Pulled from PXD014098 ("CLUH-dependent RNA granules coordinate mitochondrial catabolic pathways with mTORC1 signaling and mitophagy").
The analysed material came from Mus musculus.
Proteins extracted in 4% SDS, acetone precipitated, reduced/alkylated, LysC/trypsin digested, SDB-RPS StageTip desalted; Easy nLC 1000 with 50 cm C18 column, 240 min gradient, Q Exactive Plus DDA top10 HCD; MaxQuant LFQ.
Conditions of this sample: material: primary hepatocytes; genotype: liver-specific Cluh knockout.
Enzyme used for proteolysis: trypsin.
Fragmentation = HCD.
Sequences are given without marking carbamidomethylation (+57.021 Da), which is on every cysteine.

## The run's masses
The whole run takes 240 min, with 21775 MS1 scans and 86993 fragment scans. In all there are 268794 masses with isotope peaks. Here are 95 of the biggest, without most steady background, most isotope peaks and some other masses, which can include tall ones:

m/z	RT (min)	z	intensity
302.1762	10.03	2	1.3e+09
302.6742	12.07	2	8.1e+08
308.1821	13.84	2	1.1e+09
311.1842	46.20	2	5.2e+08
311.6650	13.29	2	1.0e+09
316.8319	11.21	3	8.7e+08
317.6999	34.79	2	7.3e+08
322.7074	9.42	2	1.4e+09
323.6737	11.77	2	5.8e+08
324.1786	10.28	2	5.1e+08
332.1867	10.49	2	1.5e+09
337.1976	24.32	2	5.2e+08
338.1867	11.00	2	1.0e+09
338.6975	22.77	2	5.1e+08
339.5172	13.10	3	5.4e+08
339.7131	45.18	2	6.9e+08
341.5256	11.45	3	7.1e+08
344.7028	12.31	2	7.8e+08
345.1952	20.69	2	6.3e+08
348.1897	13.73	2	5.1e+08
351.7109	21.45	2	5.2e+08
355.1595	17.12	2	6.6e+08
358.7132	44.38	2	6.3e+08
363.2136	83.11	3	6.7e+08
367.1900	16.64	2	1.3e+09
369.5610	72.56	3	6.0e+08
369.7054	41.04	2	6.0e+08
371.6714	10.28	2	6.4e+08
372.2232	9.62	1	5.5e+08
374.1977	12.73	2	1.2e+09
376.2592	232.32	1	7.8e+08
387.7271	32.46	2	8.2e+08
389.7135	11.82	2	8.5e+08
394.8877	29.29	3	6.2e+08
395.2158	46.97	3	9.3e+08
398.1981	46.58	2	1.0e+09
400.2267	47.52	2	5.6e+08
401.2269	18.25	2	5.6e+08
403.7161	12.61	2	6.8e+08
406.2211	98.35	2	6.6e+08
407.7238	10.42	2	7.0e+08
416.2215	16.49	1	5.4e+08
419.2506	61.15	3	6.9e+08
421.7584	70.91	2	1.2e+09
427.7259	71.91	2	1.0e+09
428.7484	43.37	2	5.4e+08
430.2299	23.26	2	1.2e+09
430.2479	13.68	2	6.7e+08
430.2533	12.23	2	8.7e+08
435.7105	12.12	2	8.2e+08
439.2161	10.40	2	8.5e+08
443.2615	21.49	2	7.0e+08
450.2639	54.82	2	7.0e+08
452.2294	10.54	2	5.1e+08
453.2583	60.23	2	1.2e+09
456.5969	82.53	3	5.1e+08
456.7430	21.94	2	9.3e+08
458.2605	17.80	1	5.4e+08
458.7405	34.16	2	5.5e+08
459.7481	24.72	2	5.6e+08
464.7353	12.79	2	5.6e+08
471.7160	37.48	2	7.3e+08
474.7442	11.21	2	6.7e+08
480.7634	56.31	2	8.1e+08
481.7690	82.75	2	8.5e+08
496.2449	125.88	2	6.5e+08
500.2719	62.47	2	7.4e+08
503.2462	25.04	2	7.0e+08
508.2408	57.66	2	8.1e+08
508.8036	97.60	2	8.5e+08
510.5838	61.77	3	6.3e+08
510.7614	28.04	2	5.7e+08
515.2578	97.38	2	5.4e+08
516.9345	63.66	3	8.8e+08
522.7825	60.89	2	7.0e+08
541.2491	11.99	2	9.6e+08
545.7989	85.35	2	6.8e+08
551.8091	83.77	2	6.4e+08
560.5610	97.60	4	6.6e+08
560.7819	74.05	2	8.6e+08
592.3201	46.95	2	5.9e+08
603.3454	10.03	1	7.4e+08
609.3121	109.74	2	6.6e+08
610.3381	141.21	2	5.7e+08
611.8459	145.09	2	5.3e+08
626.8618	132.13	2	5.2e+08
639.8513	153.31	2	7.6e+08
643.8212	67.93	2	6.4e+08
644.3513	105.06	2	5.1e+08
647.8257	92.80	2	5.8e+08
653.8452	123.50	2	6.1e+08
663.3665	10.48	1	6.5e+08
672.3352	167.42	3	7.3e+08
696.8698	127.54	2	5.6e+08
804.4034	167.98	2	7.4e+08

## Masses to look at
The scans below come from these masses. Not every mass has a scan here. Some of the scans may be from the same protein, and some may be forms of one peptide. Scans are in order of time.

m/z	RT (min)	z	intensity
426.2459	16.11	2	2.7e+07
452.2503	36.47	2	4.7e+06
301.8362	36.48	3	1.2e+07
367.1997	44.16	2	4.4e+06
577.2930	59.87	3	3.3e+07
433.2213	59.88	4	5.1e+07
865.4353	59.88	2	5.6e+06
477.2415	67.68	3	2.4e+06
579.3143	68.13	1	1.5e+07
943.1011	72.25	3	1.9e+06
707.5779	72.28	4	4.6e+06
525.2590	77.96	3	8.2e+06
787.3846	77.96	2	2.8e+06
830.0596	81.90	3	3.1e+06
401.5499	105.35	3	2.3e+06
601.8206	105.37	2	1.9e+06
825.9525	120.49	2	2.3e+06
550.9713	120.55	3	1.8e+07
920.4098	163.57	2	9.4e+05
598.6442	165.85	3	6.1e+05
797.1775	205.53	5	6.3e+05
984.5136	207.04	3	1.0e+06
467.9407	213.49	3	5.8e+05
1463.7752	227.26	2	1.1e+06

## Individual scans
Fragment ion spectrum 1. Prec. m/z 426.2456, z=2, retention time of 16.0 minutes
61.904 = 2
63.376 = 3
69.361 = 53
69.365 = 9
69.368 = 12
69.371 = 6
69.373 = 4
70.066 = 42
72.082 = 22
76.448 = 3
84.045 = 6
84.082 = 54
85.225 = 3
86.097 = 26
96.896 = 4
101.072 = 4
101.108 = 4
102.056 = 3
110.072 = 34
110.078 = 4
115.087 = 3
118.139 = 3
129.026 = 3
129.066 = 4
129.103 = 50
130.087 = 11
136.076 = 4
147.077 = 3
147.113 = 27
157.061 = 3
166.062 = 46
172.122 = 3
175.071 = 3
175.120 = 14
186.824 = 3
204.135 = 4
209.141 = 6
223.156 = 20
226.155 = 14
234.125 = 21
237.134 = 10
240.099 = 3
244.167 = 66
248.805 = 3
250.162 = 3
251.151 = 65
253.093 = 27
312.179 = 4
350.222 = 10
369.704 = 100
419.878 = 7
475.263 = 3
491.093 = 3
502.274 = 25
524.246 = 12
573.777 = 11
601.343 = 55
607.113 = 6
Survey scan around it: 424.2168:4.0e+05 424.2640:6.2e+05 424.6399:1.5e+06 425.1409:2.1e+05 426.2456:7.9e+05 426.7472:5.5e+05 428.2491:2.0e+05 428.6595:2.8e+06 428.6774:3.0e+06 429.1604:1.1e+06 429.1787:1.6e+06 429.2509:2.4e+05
Assigned peaks: y6²⁺ at 369.704 | b2 at 251.151 | y5 at 601.343 | immonium H at 110.072 | immonium L/I at 86.097 | y4 at 502.274 | immonium V at 72.082 | a2 at 223.156 | y1 at 175.120 | b3 at 350.222 | immonium Q-NH3 at 84.045 | immonium Q at 101.072
Ranked matches:
- IHVQAQR (0.45)

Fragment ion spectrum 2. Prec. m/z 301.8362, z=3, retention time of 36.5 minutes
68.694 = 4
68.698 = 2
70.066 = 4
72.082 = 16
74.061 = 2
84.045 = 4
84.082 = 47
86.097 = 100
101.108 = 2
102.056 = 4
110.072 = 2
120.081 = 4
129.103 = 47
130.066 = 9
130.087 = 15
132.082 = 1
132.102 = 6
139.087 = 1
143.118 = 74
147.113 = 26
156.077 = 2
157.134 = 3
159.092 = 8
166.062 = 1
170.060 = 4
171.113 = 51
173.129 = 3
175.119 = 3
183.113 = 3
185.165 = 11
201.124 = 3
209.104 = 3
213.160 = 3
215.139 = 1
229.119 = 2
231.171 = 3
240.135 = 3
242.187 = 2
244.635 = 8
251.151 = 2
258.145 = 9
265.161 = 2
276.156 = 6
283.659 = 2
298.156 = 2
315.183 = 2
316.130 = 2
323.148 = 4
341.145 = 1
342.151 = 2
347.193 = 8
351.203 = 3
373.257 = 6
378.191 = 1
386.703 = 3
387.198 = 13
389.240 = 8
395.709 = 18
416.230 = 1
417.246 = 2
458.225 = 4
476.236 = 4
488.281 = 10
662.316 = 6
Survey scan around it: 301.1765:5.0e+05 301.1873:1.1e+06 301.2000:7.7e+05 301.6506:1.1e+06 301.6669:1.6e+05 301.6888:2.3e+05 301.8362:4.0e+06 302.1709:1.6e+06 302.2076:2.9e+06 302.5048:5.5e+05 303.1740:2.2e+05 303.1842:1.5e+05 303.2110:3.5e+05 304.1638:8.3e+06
Assigned peaks: immonium L/I at 86.097 | immonium K-NH3 at 84.082 | y1-H2O at 129.103 | y1 at 147.113 | y6²⁺ at 395.709 | y1-NH3 at 130.087 | y6-NH3²⁺ at 387.198 | y2-H2O at 258.145 | y3 at 347.193 | immonium W at 159.092 | y5 at 662.316 | y2 at 276.156 | y4 at 476.236 | immonium E at 102.056 | y5-NH3²⁺ at 323.148 | y4-H2O at 458.225 | immonium E-H2O at 84.045 | y6-H2O²⁺ at 386.703 | immonium K at 101.108 | y1²⁺ at 74.061 | b2 at 242.187
Ranked matches:
- LKWEAEK (0.99)

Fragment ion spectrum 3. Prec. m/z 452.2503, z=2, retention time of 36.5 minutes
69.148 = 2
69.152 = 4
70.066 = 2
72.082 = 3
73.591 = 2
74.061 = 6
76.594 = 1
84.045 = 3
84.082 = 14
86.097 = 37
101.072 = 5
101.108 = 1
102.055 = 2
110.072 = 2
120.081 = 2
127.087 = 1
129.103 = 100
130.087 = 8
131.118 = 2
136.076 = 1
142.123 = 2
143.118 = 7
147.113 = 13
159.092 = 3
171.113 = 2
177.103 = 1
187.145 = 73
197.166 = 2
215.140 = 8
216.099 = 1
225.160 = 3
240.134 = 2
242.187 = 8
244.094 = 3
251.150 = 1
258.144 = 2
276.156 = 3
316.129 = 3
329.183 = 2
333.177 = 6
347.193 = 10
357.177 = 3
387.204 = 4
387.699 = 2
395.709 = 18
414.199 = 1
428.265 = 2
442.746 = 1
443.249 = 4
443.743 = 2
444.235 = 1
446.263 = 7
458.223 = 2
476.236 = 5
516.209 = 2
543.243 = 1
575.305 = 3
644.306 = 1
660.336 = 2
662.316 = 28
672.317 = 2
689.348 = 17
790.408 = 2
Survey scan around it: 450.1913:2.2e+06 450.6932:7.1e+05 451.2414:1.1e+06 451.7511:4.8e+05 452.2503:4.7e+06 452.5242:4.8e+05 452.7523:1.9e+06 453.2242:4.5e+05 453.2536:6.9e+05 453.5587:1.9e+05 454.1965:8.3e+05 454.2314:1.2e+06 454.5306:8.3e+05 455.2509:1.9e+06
The same neutral mass as scan 2, in a different charge state and at about the same time. Shared peaks include scan 2's b2, y1, y2, y3, y4, y5 and y6²⁺.
Assigned peaks: y1-H2O at 129.103 | immonium L/I at 86.097 | y5 at 662.316 | y6²⁺ at 395.709 | immonium K-NH3 at 84.082 | y1 at 147.113 | y3 at 347.193 | b2 at 242.187 | y1-NH3 at 130.087 | y4 at 476.236 | p-H2O²⁺ at 443.249 | immonium W at 159.092 | y2 at 276.156 | immonium E-H2O at 84.045 | b2-NH3 at 225.160 | y2-H2O at 258.144 | immonium E at 102.055 | b3 at 428.265 | int. WEAE at 516.209 | y4-H2O at 458.223 | y3-H2O at 329.183 | y6 at 790.408 | y5-H2O at 644.306 | immonium K at 101.108
Ranked matches:
- LKWEAEK (0.99)

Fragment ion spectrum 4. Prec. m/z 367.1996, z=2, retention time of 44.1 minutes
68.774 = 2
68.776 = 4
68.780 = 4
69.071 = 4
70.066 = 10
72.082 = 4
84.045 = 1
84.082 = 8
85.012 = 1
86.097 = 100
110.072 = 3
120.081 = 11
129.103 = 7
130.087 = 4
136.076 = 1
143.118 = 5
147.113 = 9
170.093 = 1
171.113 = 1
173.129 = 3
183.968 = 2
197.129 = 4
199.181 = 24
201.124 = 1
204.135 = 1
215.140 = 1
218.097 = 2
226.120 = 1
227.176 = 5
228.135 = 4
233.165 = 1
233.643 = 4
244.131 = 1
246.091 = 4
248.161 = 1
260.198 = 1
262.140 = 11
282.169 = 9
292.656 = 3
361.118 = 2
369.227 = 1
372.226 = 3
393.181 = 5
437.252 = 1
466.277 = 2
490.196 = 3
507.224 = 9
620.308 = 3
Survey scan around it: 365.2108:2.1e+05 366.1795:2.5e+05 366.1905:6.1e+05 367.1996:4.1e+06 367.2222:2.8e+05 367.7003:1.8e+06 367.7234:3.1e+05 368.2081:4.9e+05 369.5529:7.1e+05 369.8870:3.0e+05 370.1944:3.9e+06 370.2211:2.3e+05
Assigned peaks: none
Ranked matches: none found

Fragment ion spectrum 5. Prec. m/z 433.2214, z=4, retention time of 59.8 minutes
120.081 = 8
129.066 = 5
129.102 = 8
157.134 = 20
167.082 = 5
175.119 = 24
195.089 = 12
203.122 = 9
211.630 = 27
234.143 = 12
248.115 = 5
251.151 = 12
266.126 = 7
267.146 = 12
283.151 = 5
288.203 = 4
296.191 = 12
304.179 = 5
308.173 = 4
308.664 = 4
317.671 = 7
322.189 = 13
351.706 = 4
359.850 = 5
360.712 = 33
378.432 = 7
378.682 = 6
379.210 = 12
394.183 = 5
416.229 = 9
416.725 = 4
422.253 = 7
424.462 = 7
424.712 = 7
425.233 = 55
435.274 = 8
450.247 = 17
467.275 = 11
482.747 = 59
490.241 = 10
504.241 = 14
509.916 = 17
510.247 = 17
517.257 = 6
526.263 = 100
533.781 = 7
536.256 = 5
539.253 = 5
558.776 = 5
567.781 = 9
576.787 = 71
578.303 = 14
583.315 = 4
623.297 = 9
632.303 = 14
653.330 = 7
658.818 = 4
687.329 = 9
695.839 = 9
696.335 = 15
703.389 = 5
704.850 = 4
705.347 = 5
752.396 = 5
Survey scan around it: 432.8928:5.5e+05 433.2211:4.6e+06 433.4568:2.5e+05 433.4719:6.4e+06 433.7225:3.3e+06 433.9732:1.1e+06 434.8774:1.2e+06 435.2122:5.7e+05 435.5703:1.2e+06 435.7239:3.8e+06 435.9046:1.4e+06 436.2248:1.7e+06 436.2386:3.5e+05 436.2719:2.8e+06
Assigned peaks: y8²⁺ at 526.263 | y9²⁺ at 576.787 | y7²⁺ at 482.747 | y6²⁺ at 425.233 | y5²⁺ at 360.712 | y1 at 175.119 | a2 at 157.134 | b5 at 450.247 | y12-NH3²⁺ at 696.335 | y10-NH3²⁺ at 632.303 | b6 at 578.303 | b3 at 322.189 | y4²⁺ at 296.191 | b4 at 379.210 | int. HG at 195.089 | int. LH at 251.151 | y6-H2O²⁺ at 416.229 | y12-H2O²⁺ at 695.839 | y9-H2O²⁺ at 567.781 | y3 at 435.274 | immonium F at 120.081 | int. HGA at 266.126 | a5 at 422.253 | y8-H2O²⁺ at 517.257 | int. GA at 129.066 | y5-NH3 at 703.389 | y12²⁺ M+1 at 705.347 | b3-H2O at 304.179 | int. HGAQ at 394.183 | y12²⁺ at 704.850 | int. LHG at 308.173 | y6-NH3²⁺ at 416.725 | y5-H2O²⁺ at 351.706 | y2 at 288.203
Ranked matches:
- ALHGAQTSDEERFLR (0.99)

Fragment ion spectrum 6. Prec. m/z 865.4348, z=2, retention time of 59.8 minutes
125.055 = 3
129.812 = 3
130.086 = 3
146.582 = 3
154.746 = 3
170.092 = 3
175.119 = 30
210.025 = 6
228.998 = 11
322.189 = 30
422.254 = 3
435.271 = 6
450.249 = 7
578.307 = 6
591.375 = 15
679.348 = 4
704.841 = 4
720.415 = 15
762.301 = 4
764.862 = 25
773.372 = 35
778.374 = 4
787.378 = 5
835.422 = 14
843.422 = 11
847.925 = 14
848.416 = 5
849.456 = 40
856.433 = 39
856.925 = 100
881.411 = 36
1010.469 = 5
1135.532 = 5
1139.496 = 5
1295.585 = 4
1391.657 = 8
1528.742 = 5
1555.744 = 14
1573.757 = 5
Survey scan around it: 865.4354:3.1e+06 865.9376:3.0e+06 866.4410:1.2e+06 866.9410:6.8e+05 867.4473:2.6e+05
Same neutral mass as scan 5, at another charge and at about the same time. Recurring here: scan 5's b3, b5, b6, y1, y3 and y12²⁺.
Assigned peaks: p-NH3²⁺ at 856.925 | y6 at 849.456 | p-H2O²⁺ at 856.433 | b9 at 881.411 | y13²⁺ at 773.372 | y1 at 175.119 | b3 at 322.189 | y13-NH3²⁺ at 764.862 | y4 at 591.375 | y5 at 720.415 | b14 at 1555.744 | y12-NH3 at 1391.657 | b5 at 450.249 | b6 at 578.307 | y3 at 435.271 | y9-NH3 at 1135.532 | b11 at 1139.496 | b10 at 1010.469 | y13-NH3 at 1528.742 | y12²⁺ at 704.841 | b7 at 679.348 | b12 at 1295.585 | b14²⁺ at 778.374 | a5 at 422.254
Ranked matches:
- ALHGAQTSDEERFLR (0.99)

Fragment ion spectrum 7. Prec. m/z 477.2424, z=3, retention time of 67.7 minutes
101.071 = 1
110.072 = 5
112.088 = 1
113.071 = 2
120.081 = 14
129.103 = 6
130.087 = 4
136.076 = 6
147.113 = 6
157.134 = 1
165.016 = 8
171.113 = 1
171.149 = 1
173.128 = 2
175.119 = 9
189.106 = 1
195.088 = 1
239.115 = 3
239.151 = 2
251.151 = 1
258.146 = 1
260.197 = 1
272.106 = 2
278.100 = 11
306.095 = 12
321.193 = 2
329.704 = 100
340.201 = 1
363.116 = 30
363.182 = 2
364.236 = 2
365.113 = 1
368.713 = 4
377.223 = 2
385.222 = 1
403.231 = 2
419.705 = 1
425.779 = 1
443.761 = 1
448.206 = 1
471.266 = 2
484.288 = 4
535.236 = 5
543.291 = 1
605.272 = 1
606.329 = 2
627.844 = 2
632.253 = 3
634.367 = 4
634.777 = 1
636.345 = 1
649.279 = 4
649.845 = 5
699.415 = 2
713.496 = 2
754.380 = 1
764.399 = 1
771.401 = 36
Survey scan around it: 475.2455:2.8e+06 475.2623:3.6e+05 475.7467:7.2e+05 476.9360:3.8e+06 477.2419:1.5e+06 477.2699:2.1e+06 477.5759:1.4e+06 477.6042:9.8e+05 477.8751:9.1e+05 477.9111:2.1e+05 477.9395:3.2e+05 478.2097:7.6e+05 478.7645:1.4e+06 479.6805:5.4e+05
Assigned peaks: immonium F at 120.081 | y1 at 147.113 | y1-H2O at 129.103 | immonium H at 110.072 | y5 at 535.236 | y6 at 649.279 | b6 at 634.367 | y1-NH3 at 130.087 | y6-NH3 at 632.253 | b3 at 364.236 | y2-H2O at 258.146
Ranked matches:
- ILHVNGFNGDSEK (0.99)

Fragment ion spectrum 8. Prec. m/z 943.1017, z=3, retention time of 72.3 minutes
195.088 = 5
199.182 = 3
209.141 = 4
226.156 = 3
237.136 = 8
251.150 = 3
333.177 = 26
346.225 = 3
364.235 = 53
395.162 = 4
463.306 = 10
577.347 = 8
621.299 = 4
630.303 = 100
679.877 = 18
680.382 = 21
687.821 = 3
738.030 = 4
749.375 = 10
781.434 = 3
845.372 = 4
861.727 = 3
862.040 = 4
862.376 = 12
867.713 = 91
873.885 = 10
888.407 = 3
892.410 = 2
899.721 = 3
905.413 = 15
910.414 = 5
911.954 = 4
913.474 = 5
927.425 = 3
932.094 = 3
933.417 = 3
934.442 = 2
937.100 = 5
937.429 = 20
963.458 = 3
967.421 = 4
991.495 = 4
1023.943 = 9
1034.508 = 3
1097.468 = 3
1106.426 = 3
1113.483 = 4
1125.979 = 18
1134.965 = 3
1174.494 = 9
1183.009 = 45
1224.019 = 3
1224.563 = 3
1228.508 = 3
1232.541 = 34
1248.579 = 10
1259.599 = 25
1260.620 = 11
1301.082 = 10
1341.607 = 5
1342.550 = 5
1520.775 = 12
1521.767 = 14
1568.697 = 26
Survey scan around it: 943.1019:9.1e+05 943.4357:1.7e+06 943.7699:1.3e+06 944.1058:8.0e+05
Assigned peaks: y12²⁺ at 630.303 | y25³⁺ at 867.713 | b3 at 364.235 | y23²⁺ at 1183.009 | y24²⁺ at 1232.541 | y3 at 333.177 | b15 at 1568.697 | y12 at 1259.599 | p-NH3³⁺ at 937.429 | y22²⁺ at 1125.979 | y26³⁺ at 905.413 | y17²⁺ at 873.885 | b4 at 463.306 | y25²⁺ at 1301.082 | y20²⁺ at 1023.943 | y23-NH3²⁺ at 1174.494 | b5 at 577.347 | int. HV at 237.136 | p-H2O³⁺ at 937.100 | int. HV-CO at 209.141 | y12-H2O²⁺ at 621.299 | y16²⁺ at 845.372 | y24-NH3²⁺ at 1224.019 | y21²⁺ at 1097.468 | int. LH at 251.150 | y9 at 963.458 | y13²⁺ at 687.821 | b17-H2O²⁺ at 888.407 | a2 at 199.182 | b3-H2O at 346.225 | b7 at 781.434 | y8 at 892.410
Ranked matches:
- ILHVNGFNGEGGEEDPQAARSNSDGEK (0.99)

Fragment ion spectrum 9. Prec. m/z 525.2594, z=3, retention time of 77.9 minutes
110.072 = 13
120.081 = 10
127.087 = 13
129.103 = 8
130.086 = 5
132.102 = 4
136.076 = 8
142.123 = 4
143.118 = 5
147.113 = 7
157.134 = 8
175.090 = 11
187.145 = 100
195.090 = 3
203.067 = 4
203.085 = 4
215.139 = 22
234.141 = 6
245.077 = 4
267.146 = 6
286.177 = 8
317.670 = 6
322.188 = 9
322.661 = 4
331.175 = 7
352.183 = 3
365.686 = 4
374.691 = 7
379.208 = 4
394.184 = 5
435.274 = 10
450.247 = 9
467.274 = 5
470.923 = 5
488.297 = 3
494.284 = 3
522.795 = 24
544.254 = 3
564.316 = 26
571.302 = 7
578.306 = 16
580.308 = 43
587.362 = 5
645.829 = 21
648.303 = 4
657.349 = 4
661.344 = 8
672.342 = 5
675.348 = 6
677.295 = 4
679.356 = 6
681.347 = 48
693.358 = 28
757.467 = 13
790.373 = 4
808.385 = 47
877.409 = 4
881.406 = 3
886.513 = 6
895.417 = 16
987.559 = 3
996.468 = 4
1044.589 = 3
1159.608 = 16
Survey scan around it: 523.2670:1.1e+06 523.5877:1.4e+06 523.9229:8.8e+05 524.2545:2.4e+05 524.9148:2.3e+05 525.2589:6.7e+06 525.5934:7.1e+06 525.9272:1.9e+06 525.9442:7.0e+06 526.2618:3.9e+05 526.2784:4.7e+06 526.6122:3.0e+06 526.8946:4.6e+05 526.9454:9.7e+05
Against scan 6, this peptide measures about 156.10 Da lighter. Recurring here: that scan's b3, b5, b6, b7 and b9. Moved by the same mass: scan 6's y4 to 435.274 (y3 here), y5 to 564.316 (y4 here), y6 to 693.358 (y5 here).
Assigned peaks: y6 at 808.385 | y5 at 693.358 | y4 at 564.316 | y7 at 895.417 | b6 at 578.306 | immonium H at 110.072 | y3 at 435.274 | immonium F at 120.081 | b3 at 322.188 | b5 at 450.247 | b7-H2O at 661.344 | a2 at 157.134 | b7-H2O²⁺ at 331.175 | b8-H2O²⁺ at 374.691 | b7 at 679.356 | y5-H2O at 675.348 | int. HGAQ at 394.184 | b4 at 379.208 | y8 at 996.468 | y1 at 132.102 | y6-H2O at 790.373 | b12²⁺ at 648.303 | y7-H2O at 877.409 | b9 at 881.406
Ranked matches:
- ALHGAQTSDEERFL (0.99)

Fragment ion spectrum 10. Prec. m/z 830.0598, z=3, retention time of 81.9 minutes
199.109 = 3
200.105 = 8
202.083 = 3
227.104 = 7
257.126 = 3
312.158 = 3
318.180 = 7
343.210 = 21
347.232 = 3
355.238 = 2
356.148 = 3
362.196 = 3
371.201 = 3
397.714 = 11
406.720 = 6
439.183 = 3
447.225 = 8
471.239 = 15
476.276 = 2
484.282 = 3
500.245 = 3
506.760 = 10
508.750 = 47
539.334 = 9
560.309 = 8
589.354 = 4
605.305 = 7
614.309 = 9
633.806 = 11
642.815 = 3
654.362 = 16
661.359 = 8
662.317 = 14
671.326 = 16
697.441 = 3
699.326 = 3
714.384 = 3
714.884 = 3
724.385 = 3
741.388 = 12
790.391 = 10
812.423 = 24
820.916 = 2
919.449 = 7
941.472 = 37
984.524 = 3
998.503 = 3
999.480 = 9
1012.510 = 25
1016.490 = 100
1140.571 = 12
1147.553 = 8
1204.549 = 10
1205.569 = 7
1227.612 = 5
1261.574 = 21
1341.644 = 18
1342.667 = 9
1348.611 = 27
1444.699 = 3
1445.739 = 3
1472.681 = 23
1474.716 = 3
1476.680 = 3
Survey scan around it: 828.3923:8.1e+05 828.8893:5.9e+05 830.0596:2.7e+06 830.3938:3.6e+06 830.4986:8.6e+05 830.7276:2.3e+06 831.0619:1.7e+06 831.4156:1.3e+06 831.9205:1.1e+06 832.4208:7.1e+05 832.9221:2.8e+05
Assigned peaks: y9 at 1016.490 | y9²⁺ at 508.750 | b9 at 941.472 | y13 at 1348.611 | b10 at 1012.510 | b8 at 812.423 | b15 at 1472.681 | b3 at 343.210 | y12 at 1261.574 | b14 at 1341.644 | b6 at 654.362 | b14²⁺ at 671.326 | b9²⁺ at 471.239 | b14-H2O²⁺ at 662.317 | b11 at 1140.571 | b7 at 741.388 | b8-H2O²⁺ at 397.714 | b13-H2O²⁺ at 633.806 | y11 at 1204.549 | y7 at 790.391 | b10²⁺ at 506.760 | y9-NH3 at 999.480 | b5 at 539.334 | b12²⁺ at 614.309 | y6 at 661.359 | y4 at 447.225 | int. AQ at 200.105 | y5 at 560.309 | b12-H2O²⁺ at 605.305 | y3 at 318.180 | y8 at 919.449 | int. PE at 227.104 | b8²⁺ at 406.720 | b12 at 1227.612 | b7²⁺ at 371.201 | int. PEE at 356.148 | int. SGG at 202.083 | a15 at 1444.699 | b13²⁺ at 642.815 | int. PVD at 312.158 | b7-H2O²⁺ at 362.196 | int. PE-CO at 199.109 | y14 at 1476.680 | int. PEETLE at 699.326
Ranked matches:
- RSVPVDSAEAQSGGMPEETLENGK (0.99)

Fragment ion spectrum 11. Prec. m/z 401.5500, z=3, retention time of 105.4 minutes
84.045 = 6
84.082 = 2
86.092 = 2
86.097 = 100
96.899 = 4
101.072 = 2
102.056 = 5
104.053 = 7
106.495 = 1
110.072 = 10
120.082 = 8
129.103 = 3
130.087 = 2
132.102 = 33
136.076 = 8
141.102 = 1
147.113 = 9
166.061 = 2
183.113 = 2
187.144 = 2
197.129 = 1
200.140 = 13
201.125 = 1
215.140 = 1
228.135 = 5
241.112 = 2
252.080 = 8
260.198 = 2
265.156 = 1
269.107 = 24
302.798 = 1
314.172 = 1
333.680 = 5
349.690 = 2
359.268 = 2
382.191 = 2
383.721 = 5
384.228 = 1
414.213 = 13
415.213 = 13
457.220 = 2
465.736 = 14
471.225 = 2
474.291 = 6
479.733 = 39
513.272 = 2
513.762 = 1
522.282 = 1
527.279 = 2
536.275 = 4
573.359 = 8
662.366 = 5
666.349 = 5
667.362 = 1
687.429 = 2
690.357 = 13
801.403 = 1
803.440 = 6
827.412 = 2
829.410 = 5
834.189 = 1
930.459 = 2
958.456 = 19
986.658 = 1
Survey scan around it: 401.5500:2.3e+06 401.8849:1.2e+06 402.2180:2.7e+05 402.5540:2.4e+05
Assigned peaks: immonium L/I at 86.097 | b7²⁺ at 479.733 | y1 at 132.102 | b2 at 269.107 | b7 at 958.456 | b6²⁺ at 415.213 | immonium H at 110.072 | immonium Y at 136.076 | immonium M at 104.053 | immonium E-H2O at 84.045 | y6-H2O at 803.440 | immonium E at 102.056 | b6 at 829.410 | b5 at 666.349 | b5²⁺ at 333.680 | b8²⁺ at 536.275 | b3 at 382.191 | a7 at 930.459 | a2 at 241.112 | b7-NH3²⁺ at 471.225 | immonium Q at 101.072
Ranked matches:
- MHLRQYELL (0.99)

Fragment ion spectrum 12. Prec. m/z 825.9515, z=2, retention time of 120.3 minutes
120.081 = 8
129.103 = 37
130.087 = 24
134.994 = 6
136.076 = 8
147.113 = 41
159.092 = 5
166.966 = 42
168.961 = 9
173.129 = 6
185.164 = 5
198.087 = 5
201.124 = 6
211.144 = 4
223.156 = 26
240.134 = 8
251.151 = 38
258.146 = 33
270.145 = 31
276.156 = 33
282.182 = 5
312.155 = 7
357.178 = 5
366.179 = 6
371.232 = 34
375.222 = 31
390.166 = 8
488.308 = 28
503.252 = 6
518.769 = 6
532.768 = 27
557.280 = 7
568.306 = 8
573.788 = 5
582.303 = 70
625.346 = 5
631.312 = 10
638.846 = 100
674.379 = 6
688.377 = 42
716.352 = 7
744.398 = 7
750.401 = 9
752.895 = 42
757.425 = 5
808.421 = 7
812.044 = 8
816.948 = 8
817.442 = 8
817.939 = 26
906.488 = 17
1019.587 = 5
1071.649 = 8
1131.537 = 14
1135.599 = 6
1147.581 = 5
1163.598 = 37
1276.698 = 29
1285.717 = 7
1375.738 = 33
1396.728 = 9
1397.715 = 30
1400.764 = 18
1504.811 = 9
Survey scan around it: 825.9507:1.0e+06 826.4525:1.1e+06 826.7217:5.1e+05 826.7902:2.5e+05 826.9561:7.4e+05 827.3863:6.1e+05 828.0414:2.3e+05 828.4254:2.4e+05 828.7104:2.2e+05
Assigned peaks: b10²⁺ at 638.846 | b9²⁺ at 582.303 | b11²⁺ at 688.377 | b12²⁺ at 752.895 | y1 at 147.113 | b2 at 251.151 | b9 at 1163.598 | y1-H2O at 129.103 | y2-H2O at 258.146 | y2 at 276.156 | b11 at 1375.738 | y3 at 375.222 | b10 at 1276.698 | y4 at 488.308 | b8²⁺ at 532.768 | a2 at 223.156 | y1-NH3 at 130.087 | y11 at 1400.764 | b12 at 1504.811 | p-NH3²⁺ at 817.442 | p-H2O²⁺ at 816.948 | y10 at 1285.717 | b12-NH3²⁺ at 744.398 | b3 at 366.179 | a9 at 1135.599 | b9-NH3²⁺ at 573.788 | immonium W at 159.092 | y12²⁺ at 757.425
Ranked matches:
- HLDLERNWVLVEK (0.99)

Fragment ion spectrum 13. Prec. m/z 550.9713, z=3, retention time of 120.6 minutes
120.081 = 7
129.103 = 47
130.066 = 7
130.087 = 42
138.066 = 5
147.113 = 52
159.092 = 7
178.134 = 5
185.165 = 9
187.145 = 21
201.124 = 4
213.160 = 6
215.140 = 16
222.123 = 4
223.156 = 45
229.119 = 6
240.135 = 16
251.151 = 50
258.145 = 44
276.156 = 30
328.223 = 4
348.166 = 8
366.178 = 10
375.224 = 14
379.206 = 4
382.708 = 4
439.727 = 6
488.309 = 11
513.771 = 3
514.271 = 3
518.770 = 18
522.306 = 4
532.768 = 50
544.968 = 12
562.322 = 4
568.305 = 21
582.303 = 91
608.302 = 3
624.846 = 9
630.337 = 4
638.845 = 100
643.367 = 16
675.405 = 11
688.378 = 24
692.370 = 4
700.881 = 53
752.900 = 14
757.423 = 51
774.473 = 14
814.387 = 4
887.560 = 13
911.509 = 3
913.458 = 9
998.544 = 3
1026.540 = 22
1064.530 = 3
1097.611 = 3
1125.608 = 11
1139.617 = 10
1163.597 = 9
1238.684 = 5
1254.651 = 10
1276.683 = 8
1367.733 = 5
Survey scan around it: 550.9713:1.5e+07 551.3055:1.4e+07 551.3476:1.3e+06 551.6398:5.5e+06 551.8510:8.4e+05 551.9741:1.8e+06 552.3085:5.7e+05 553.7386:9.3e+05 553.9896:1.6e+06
Same neutral mass as scan 12, in a different charge state and at about the same time. The peaks in common include scan 12's b10²⁺, b11²⁺, b12²⁺, y1, y2, y3, y4 and y12²⁺.
Assigned peaks: b10²⁺ at 638.845 | b9²⁺ at 582.303 | y11²⁺ at 700.881 | y1 at 147.113 | y12²⁺ at 757.423 | b2 at 251.151 | b8²⁺ at 532.768 | y1-H2O at 129.103 | a2 at 223.156 | y2-H2O at 258.145 | y1-NH3 at 130.087 | y2 at 276.156 | b11²⁺ at 688.378 | y10²⁺ at 643.367 | b4²⁺ at 240.135 | b12²⁺ at 752.900 | y3 at 375.224 | p-H2O³⁺ at 544.968 | y4 at 488.309 | b3 at 366.178 | b9 at 1163.597 | int. VL-CO at 185.165 | b10 at 1276.683 | b3-H2O at 348.166 | y2-NH3²⁺ at 130.066 | immonium W at 159.092 | int. VL at 213.160 | b7²⁺ at 439.727 | int. LD at 229.119 | y11-NH3²⁺ at 692.370 | y8²⁺ at 522.306 | b6²⁺ at 382.708 | int. LD-CO at 201.124 | b10-NH3²⁺ at 630.337 | b8 at 1064.530 | b5 at 608.302
Ranked matches:
- HLDLERNWVLVEK (0.99)

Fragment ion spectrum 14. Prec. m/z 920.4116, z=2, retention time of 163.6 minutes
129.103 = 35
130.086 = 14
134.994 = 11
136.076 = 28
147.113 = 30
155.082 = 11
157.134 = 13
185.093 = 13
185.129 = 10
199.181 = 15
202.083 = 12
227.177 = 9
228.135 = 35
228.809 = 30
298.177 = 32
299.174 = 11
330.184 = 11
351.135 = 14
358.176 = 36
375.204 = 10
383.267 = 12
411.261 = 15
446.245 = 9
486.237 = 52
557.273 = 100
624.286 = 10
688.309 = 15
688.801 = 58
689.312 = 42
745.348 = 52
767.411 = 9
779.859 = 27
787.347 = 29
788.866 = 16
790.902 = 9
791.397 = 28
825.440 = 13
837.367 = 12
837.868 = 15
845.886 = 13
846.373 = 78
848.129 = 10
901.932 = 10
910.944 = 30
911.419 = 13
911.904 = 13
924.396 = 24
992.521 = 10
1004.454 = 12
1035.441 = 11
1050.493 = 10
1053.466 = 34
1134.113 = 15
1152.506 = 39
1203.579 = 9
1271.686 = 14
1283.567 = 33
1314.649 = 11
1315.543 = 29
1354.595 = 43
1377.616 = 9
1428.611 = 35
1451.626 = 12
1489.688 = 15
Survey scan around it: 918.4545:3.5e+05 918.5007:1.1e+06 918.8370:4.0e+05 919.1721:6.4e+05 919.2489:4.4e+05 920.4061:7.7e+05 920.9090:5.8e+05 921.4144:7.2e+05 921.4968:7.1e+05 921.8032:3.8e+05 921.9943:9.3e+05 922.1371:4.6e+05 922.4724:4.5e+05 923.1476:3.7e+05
Assigned peaks: b5 at 557.273 | b12²⁺ at 688.801 | b13²⁺ at 745.348 | b4 at 486.237 | y12 at 1354.595 | y10 at 1152.506 | b3 at 358.176 | int. VQ at 228.135 | b9 at 1053.466 | y11 at 1283.567 | y7 at 787.347 | b14-H2O²⁺ at 779.859 | y8 at 924.396 | b14²⁺ at 788.866 | b6 at 688.309 | b15-NH3²⁺ M+1 at 837.868 | b13 at 1489.688 | y3 at 351.135 | b15²⁺ at 845.886 | p-H2O²⁺ at 911.419 | p-NH3²⁺ at 911.904 | b15-NH3²⁺ at 837.367 | int. SN at 202.083 | a3 at 330.184 | y9-H2O at 1035.441 | int. VQA at 299.174 | int. FVQ at 375.204 | b11²⁺ at 624.286
Ranked matches:
- [Gln->pyro-Glu]-QFVQAMVEHGHELSNM (0.99)

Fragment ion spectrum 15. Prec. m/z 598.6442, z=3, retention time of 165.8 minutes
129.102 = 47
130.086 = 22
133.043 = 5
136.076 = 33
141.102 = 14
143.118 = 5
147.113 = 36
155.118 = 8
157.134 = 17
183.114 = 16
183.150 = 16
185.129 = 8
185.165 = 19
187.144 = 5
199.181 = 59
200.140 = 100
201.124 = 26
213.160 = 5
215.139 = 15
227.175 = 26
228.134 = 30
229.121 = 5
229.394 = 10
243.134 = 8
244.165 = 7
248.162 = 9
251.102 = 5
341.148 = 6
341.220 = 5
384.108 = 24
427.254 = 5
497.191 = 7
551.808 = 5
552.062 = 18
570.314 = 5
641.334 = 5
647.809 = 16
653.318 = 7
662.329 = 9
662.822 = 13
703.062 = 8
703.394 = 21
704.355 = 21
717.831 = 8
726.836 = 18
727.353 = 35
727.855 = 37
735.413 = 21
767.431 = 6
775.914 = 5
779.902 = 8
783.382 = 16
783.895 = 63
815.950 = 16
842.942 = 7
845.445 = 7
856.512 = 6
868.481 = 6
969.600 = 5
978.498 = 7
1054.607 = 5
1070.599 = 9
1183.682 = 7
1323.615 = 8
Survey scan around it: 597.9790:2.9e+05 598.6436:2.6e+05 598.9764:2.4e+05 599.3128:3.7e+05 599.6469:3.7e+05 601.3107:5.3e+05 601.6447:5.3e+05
Assigned peaks: y1-H2O at 129.102 | b11²⁺ M+1 at 727.855 | y1 at 147.113 | b11²⁺ at 727.353 | y1-NH3 at 130.086 | y6 at 735.413 | b10²⁺ at 662.822 | y2 at 244.165 | immonium C(cam) at 133.043 | y3 at 341.220
Ranked matches:
- QQMLCLERHKEPPK (0.70)

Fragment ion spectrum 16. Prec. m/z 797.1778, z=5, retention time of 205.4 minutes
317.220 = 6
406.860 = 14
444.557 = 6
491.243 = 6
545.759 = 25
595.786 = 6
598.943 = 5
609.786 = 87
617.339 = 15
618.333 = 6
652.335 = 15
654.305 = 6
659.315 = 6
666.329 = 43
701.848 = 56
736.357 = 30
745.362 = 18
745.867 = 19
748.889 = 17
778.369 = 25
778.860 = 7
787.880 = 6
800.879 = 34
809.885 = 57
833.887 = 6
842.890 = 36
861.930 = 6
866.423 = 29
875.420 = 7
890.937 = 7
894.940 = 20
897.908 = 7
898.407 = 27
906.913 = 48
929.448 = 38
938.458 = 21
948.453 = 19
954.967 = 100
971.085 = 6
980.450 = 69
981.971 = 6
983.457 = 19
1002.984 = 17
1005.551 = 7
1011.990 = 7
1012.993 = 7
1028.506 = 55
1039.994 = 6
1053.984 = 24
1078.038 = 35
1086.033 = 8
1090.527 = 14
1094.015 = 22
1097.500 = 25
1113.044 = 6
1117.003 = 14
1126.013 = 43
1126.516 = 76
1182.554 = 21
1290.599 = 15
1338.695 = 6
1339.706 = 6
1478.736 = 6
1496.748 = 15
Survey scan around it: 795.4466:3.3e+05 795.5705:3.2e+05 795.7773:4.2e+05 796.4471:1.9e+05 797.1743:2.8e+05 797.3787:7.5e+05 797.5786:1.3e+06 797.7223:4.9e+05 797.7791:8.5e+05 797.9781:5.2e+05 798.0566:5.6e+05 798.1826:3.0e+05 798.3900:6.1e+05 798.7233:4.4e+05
Assigned peaks: none
Ranked matches: not identified

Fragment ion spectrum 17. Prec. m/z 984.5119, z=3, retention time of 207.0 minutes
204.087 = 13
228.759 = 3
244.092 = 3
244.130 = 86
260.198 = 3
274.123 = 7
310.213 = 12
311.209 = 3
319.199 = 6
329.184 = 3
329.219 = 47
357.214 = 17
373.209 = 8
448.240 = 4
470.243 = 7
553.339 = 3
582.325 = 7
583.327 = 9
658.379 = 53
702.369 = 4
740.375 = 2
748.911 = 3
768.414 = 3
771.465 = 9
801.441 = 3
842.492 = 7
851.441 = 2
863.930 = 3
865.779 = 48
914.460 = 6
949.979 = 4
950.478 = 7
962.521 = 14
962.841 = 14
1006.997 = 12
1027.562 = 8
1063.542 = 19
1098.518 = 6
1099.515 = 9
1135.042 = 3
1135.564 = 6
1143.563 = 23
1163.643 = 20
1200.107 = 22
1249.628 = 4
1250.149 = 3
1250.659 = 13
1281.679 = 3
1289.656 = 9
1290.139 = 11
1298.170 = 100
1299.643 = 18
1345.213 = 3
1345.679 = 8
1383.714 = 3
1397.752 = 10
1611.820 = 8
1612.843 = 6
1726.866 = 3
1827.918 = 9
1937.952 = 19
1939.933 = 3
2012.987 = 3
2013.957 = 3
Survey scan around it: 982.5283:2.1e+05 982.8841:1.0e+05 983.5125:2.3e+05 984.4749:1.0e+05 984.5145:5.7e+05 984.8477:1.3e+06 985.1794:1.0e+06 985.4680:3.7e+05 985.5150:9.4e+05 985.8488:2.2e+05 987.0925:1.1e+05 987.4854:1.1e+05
Assigned peaks: y24²⁺ at 1298.170 | b3 at 244.130 | y6 at 658.379 | a4 at 329.219 | y21²⁺ at 1143.563 | y22²⁺ at 1200.107 | y11 at 1163.643 | y20²⁺ at 1063.542 | b4 at 357.214 | y9-NH3 at 962.521 | y12 at 1250.659 | y19²⁺ at 1006.997 | int. IPV at 310.213 | y13 at 1397.752 | y24-NH3²⁺ at 1289.656 | int. PVLCL at 583.327 | y7 at 771.465 | y17 at 1827.918 | y15 at 1611.820 | y25-H2O²⁺ at 1345.679 | int. PVLC at 470.243 | y8 at 842.492 | int. LC at 274.123 | y18²⁺ M+1 at 950.478 | y11²⁺ at 582.325 | y3 at 319.199 | y17²⁺ at 914.460 | y18²⁺ at 949.979 | y4 at 448.240 | y23²⁺ at 1249.628 | y16 at 1726.866 | y16²⁺ at 863.930 | y21-NH3²⁺ at 1135.042 | b6 at 553.339 | y19 at 2012.987 | y14²⁺ at 748.911
Ranked matches:
- SVGIPVLCLNATDDVFSPSHAIPIETAK (0.99)

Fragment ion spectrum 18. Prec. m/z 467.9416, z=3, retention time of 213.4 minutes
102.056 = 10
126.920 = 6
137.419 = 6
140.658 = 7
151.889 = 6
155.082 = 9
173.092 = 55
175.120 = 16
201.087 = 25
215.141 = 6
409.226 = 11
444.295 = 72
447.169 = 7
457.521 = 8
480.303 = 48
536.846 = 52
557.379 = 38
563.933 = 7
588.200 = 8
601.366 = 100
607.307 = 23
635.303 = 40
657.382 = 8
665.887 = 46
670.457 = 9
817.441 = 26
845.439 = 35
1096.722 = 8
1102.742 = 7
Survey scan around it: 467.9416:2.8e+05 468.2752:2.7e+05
Assigned peaks: none
Ranked matches: none found

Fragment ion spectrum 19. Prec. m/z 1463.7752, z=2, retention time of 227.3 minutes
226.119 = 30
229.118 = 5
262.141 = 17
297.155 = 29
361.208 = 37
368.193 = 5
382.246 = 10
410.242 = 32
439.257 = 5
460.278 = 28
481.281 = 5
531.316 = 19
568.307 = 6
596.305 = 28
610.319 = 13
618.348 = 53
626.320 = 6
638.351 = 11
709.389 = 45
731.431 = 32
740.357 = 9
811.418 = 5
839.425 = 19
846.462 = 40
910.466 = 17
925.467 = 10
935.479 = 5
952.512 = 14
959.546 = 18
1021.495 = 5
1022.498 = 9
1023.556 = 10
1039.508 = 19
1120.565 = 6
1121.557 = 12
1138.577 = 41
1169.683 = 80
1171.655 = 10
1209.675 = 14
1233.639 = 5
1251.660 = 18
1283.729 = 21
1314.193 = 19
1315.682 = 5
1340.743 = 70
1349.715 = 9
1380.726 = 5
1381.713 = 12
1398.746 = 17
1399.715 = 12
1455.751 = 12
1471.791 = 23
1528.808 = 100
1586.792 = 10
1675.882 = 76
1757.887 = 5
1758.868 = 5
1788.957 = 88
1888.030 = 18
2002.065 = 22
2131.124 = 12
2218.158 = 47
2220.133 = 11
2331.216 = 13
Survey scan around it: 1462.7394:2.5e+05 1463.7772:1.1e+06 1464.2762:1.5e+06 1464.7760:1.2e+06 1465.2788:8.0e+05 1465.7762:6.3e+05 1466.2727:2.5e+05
Assigned peaks: y15 at 1528.808 | y17 at 1788.957 | y11 at 1169.683 | y16 at 1675.882 | y13 at 1340.743 | y6 at 618.348 | y21 at 2218.158 | b7 at 709.389 | b11 at 1138.577 | y8 at 846.462 | y3 at 361.208 | int. PQAL at 410.242 | y7 at 731.431 | int. PQ at 226.119 | int. APQ at 297.155 | b6 at 596.305 | y4 at 460.278 | y14 at 1471.791 | y19 at 2002.065 | y12 at 1283.729 | b10 at 1039.508 | y5 at 531.316 | y25²⁺ at 1314.193 | y9 at 959.546 | b12 at 1251.660 | y18 at 1888.030 | y2 at 262.141 | y22 at 2331.216 | y20 at 2131.124 | b13-NH3 at 1381.713 | b14 at 1455.751 | b11-NH3 at 1121.557 | b15 at 1586.792 | b9 at 925.467 | y26²⁺ at 1349.715 | int. PQALSE at 626.320 | b11-H2O at 1120.565 | a6 at 568.307 | int. PLLD at 439.257 | b13-H2O at 1380.726 | b2 at 229.118 | b12-H2O at 1233.639 | int. APQA at 368.193 | b10-H2O at 1021.495
Ranked matches:
- VEAPQALSENVLFGMGNPLLDISAVVDK (0.90)

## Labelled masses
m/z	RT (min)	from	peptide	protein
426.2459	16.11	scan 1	IHVQAQR (only a guess)	Slirp, if the peptide is right
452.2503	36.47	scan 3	LKWEAEK	Azgp1
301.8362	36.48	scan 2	LKWEAEK	Azgp1
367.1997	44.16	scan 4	not assigned	-
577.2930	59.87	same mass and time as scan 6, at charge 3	ALHGAQTSDEERFLR	Slirp
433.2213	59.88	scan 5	ALHGAQTSDEERFLR	Slirp
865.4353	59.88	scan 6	ALHGAQTSDEERFLR	Slirp
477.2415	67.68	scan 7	ILHVNGFNGDSEK	a variant or close relative of Gnas
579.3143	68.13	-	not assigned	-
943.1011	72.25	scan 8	ILHVNGFNGEGGEEDPQAARSNSDGEK	Gnas
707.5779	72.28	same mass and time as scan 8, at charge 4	ILHVNGFNGEGGEEDPQAARSNSDGEK	Gnas
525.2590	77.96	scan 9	ALHGAQTSDEERFL	Slirp
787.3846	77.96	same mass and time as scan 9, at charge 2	ALHGAQTSDEERFL	Slirp
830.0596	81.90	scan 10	RSVPVDSAEAQSGGMPEETLENGK	Ddx18
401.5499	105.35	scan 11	MHLRQYELL	Gnas
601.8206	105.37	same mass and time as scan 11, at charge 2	MHLRQYELL	Gnas
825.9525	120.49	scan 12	HLDLERNWVLVEK	Adk
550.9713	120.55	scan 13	HLDLERNWVLVEK	Adk
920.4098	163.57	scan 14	[Gln->pyro-Glu]-QFVQAMVEHGHELSNM	Abhd3
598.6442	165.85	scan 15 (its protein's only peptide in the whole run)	QQMLCLERHKEPPK (uncertain)	Npdc1, if the peptide is right (rests on one peptide)
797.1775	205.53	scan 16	not assigned	-
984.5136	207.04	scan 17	SVGIPVLCLNATDDVFSPSHAIPIETAK	Abhd3
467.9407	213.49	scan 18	not assigned	-
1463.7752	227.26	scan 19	VEAPQALSENVLFGMGNPLLDISAVVDK	Adk

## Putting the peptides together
- Scans 5, 6 and 9: 2 peptides of SRA stem-loop-interacting RNA-binding protein, mitochondrial (Slirp, Q9D8T7). These scans cover residues 98-112 of its 112 residues. Scan 1 may belong here too.
- Scans 7, 8 and 11: 3 peptides of Guanine nucleotide-binding protein G(s) subunit alpha isoforms short (Gnas, P63094) or of its close relatives.
- Scans 12, 13 and 19: 2 peptides of Adenosine kinase (Adk, P55264). These scans cover residues 14-41 and 165-177 of its 361 residues.
- Scans 14 and 17: 2 peptides of Phospholipase ABHD3 (Abhd3, Q91ZH7). These scans cover residues 333-360 and 396-411 of its 411 residues.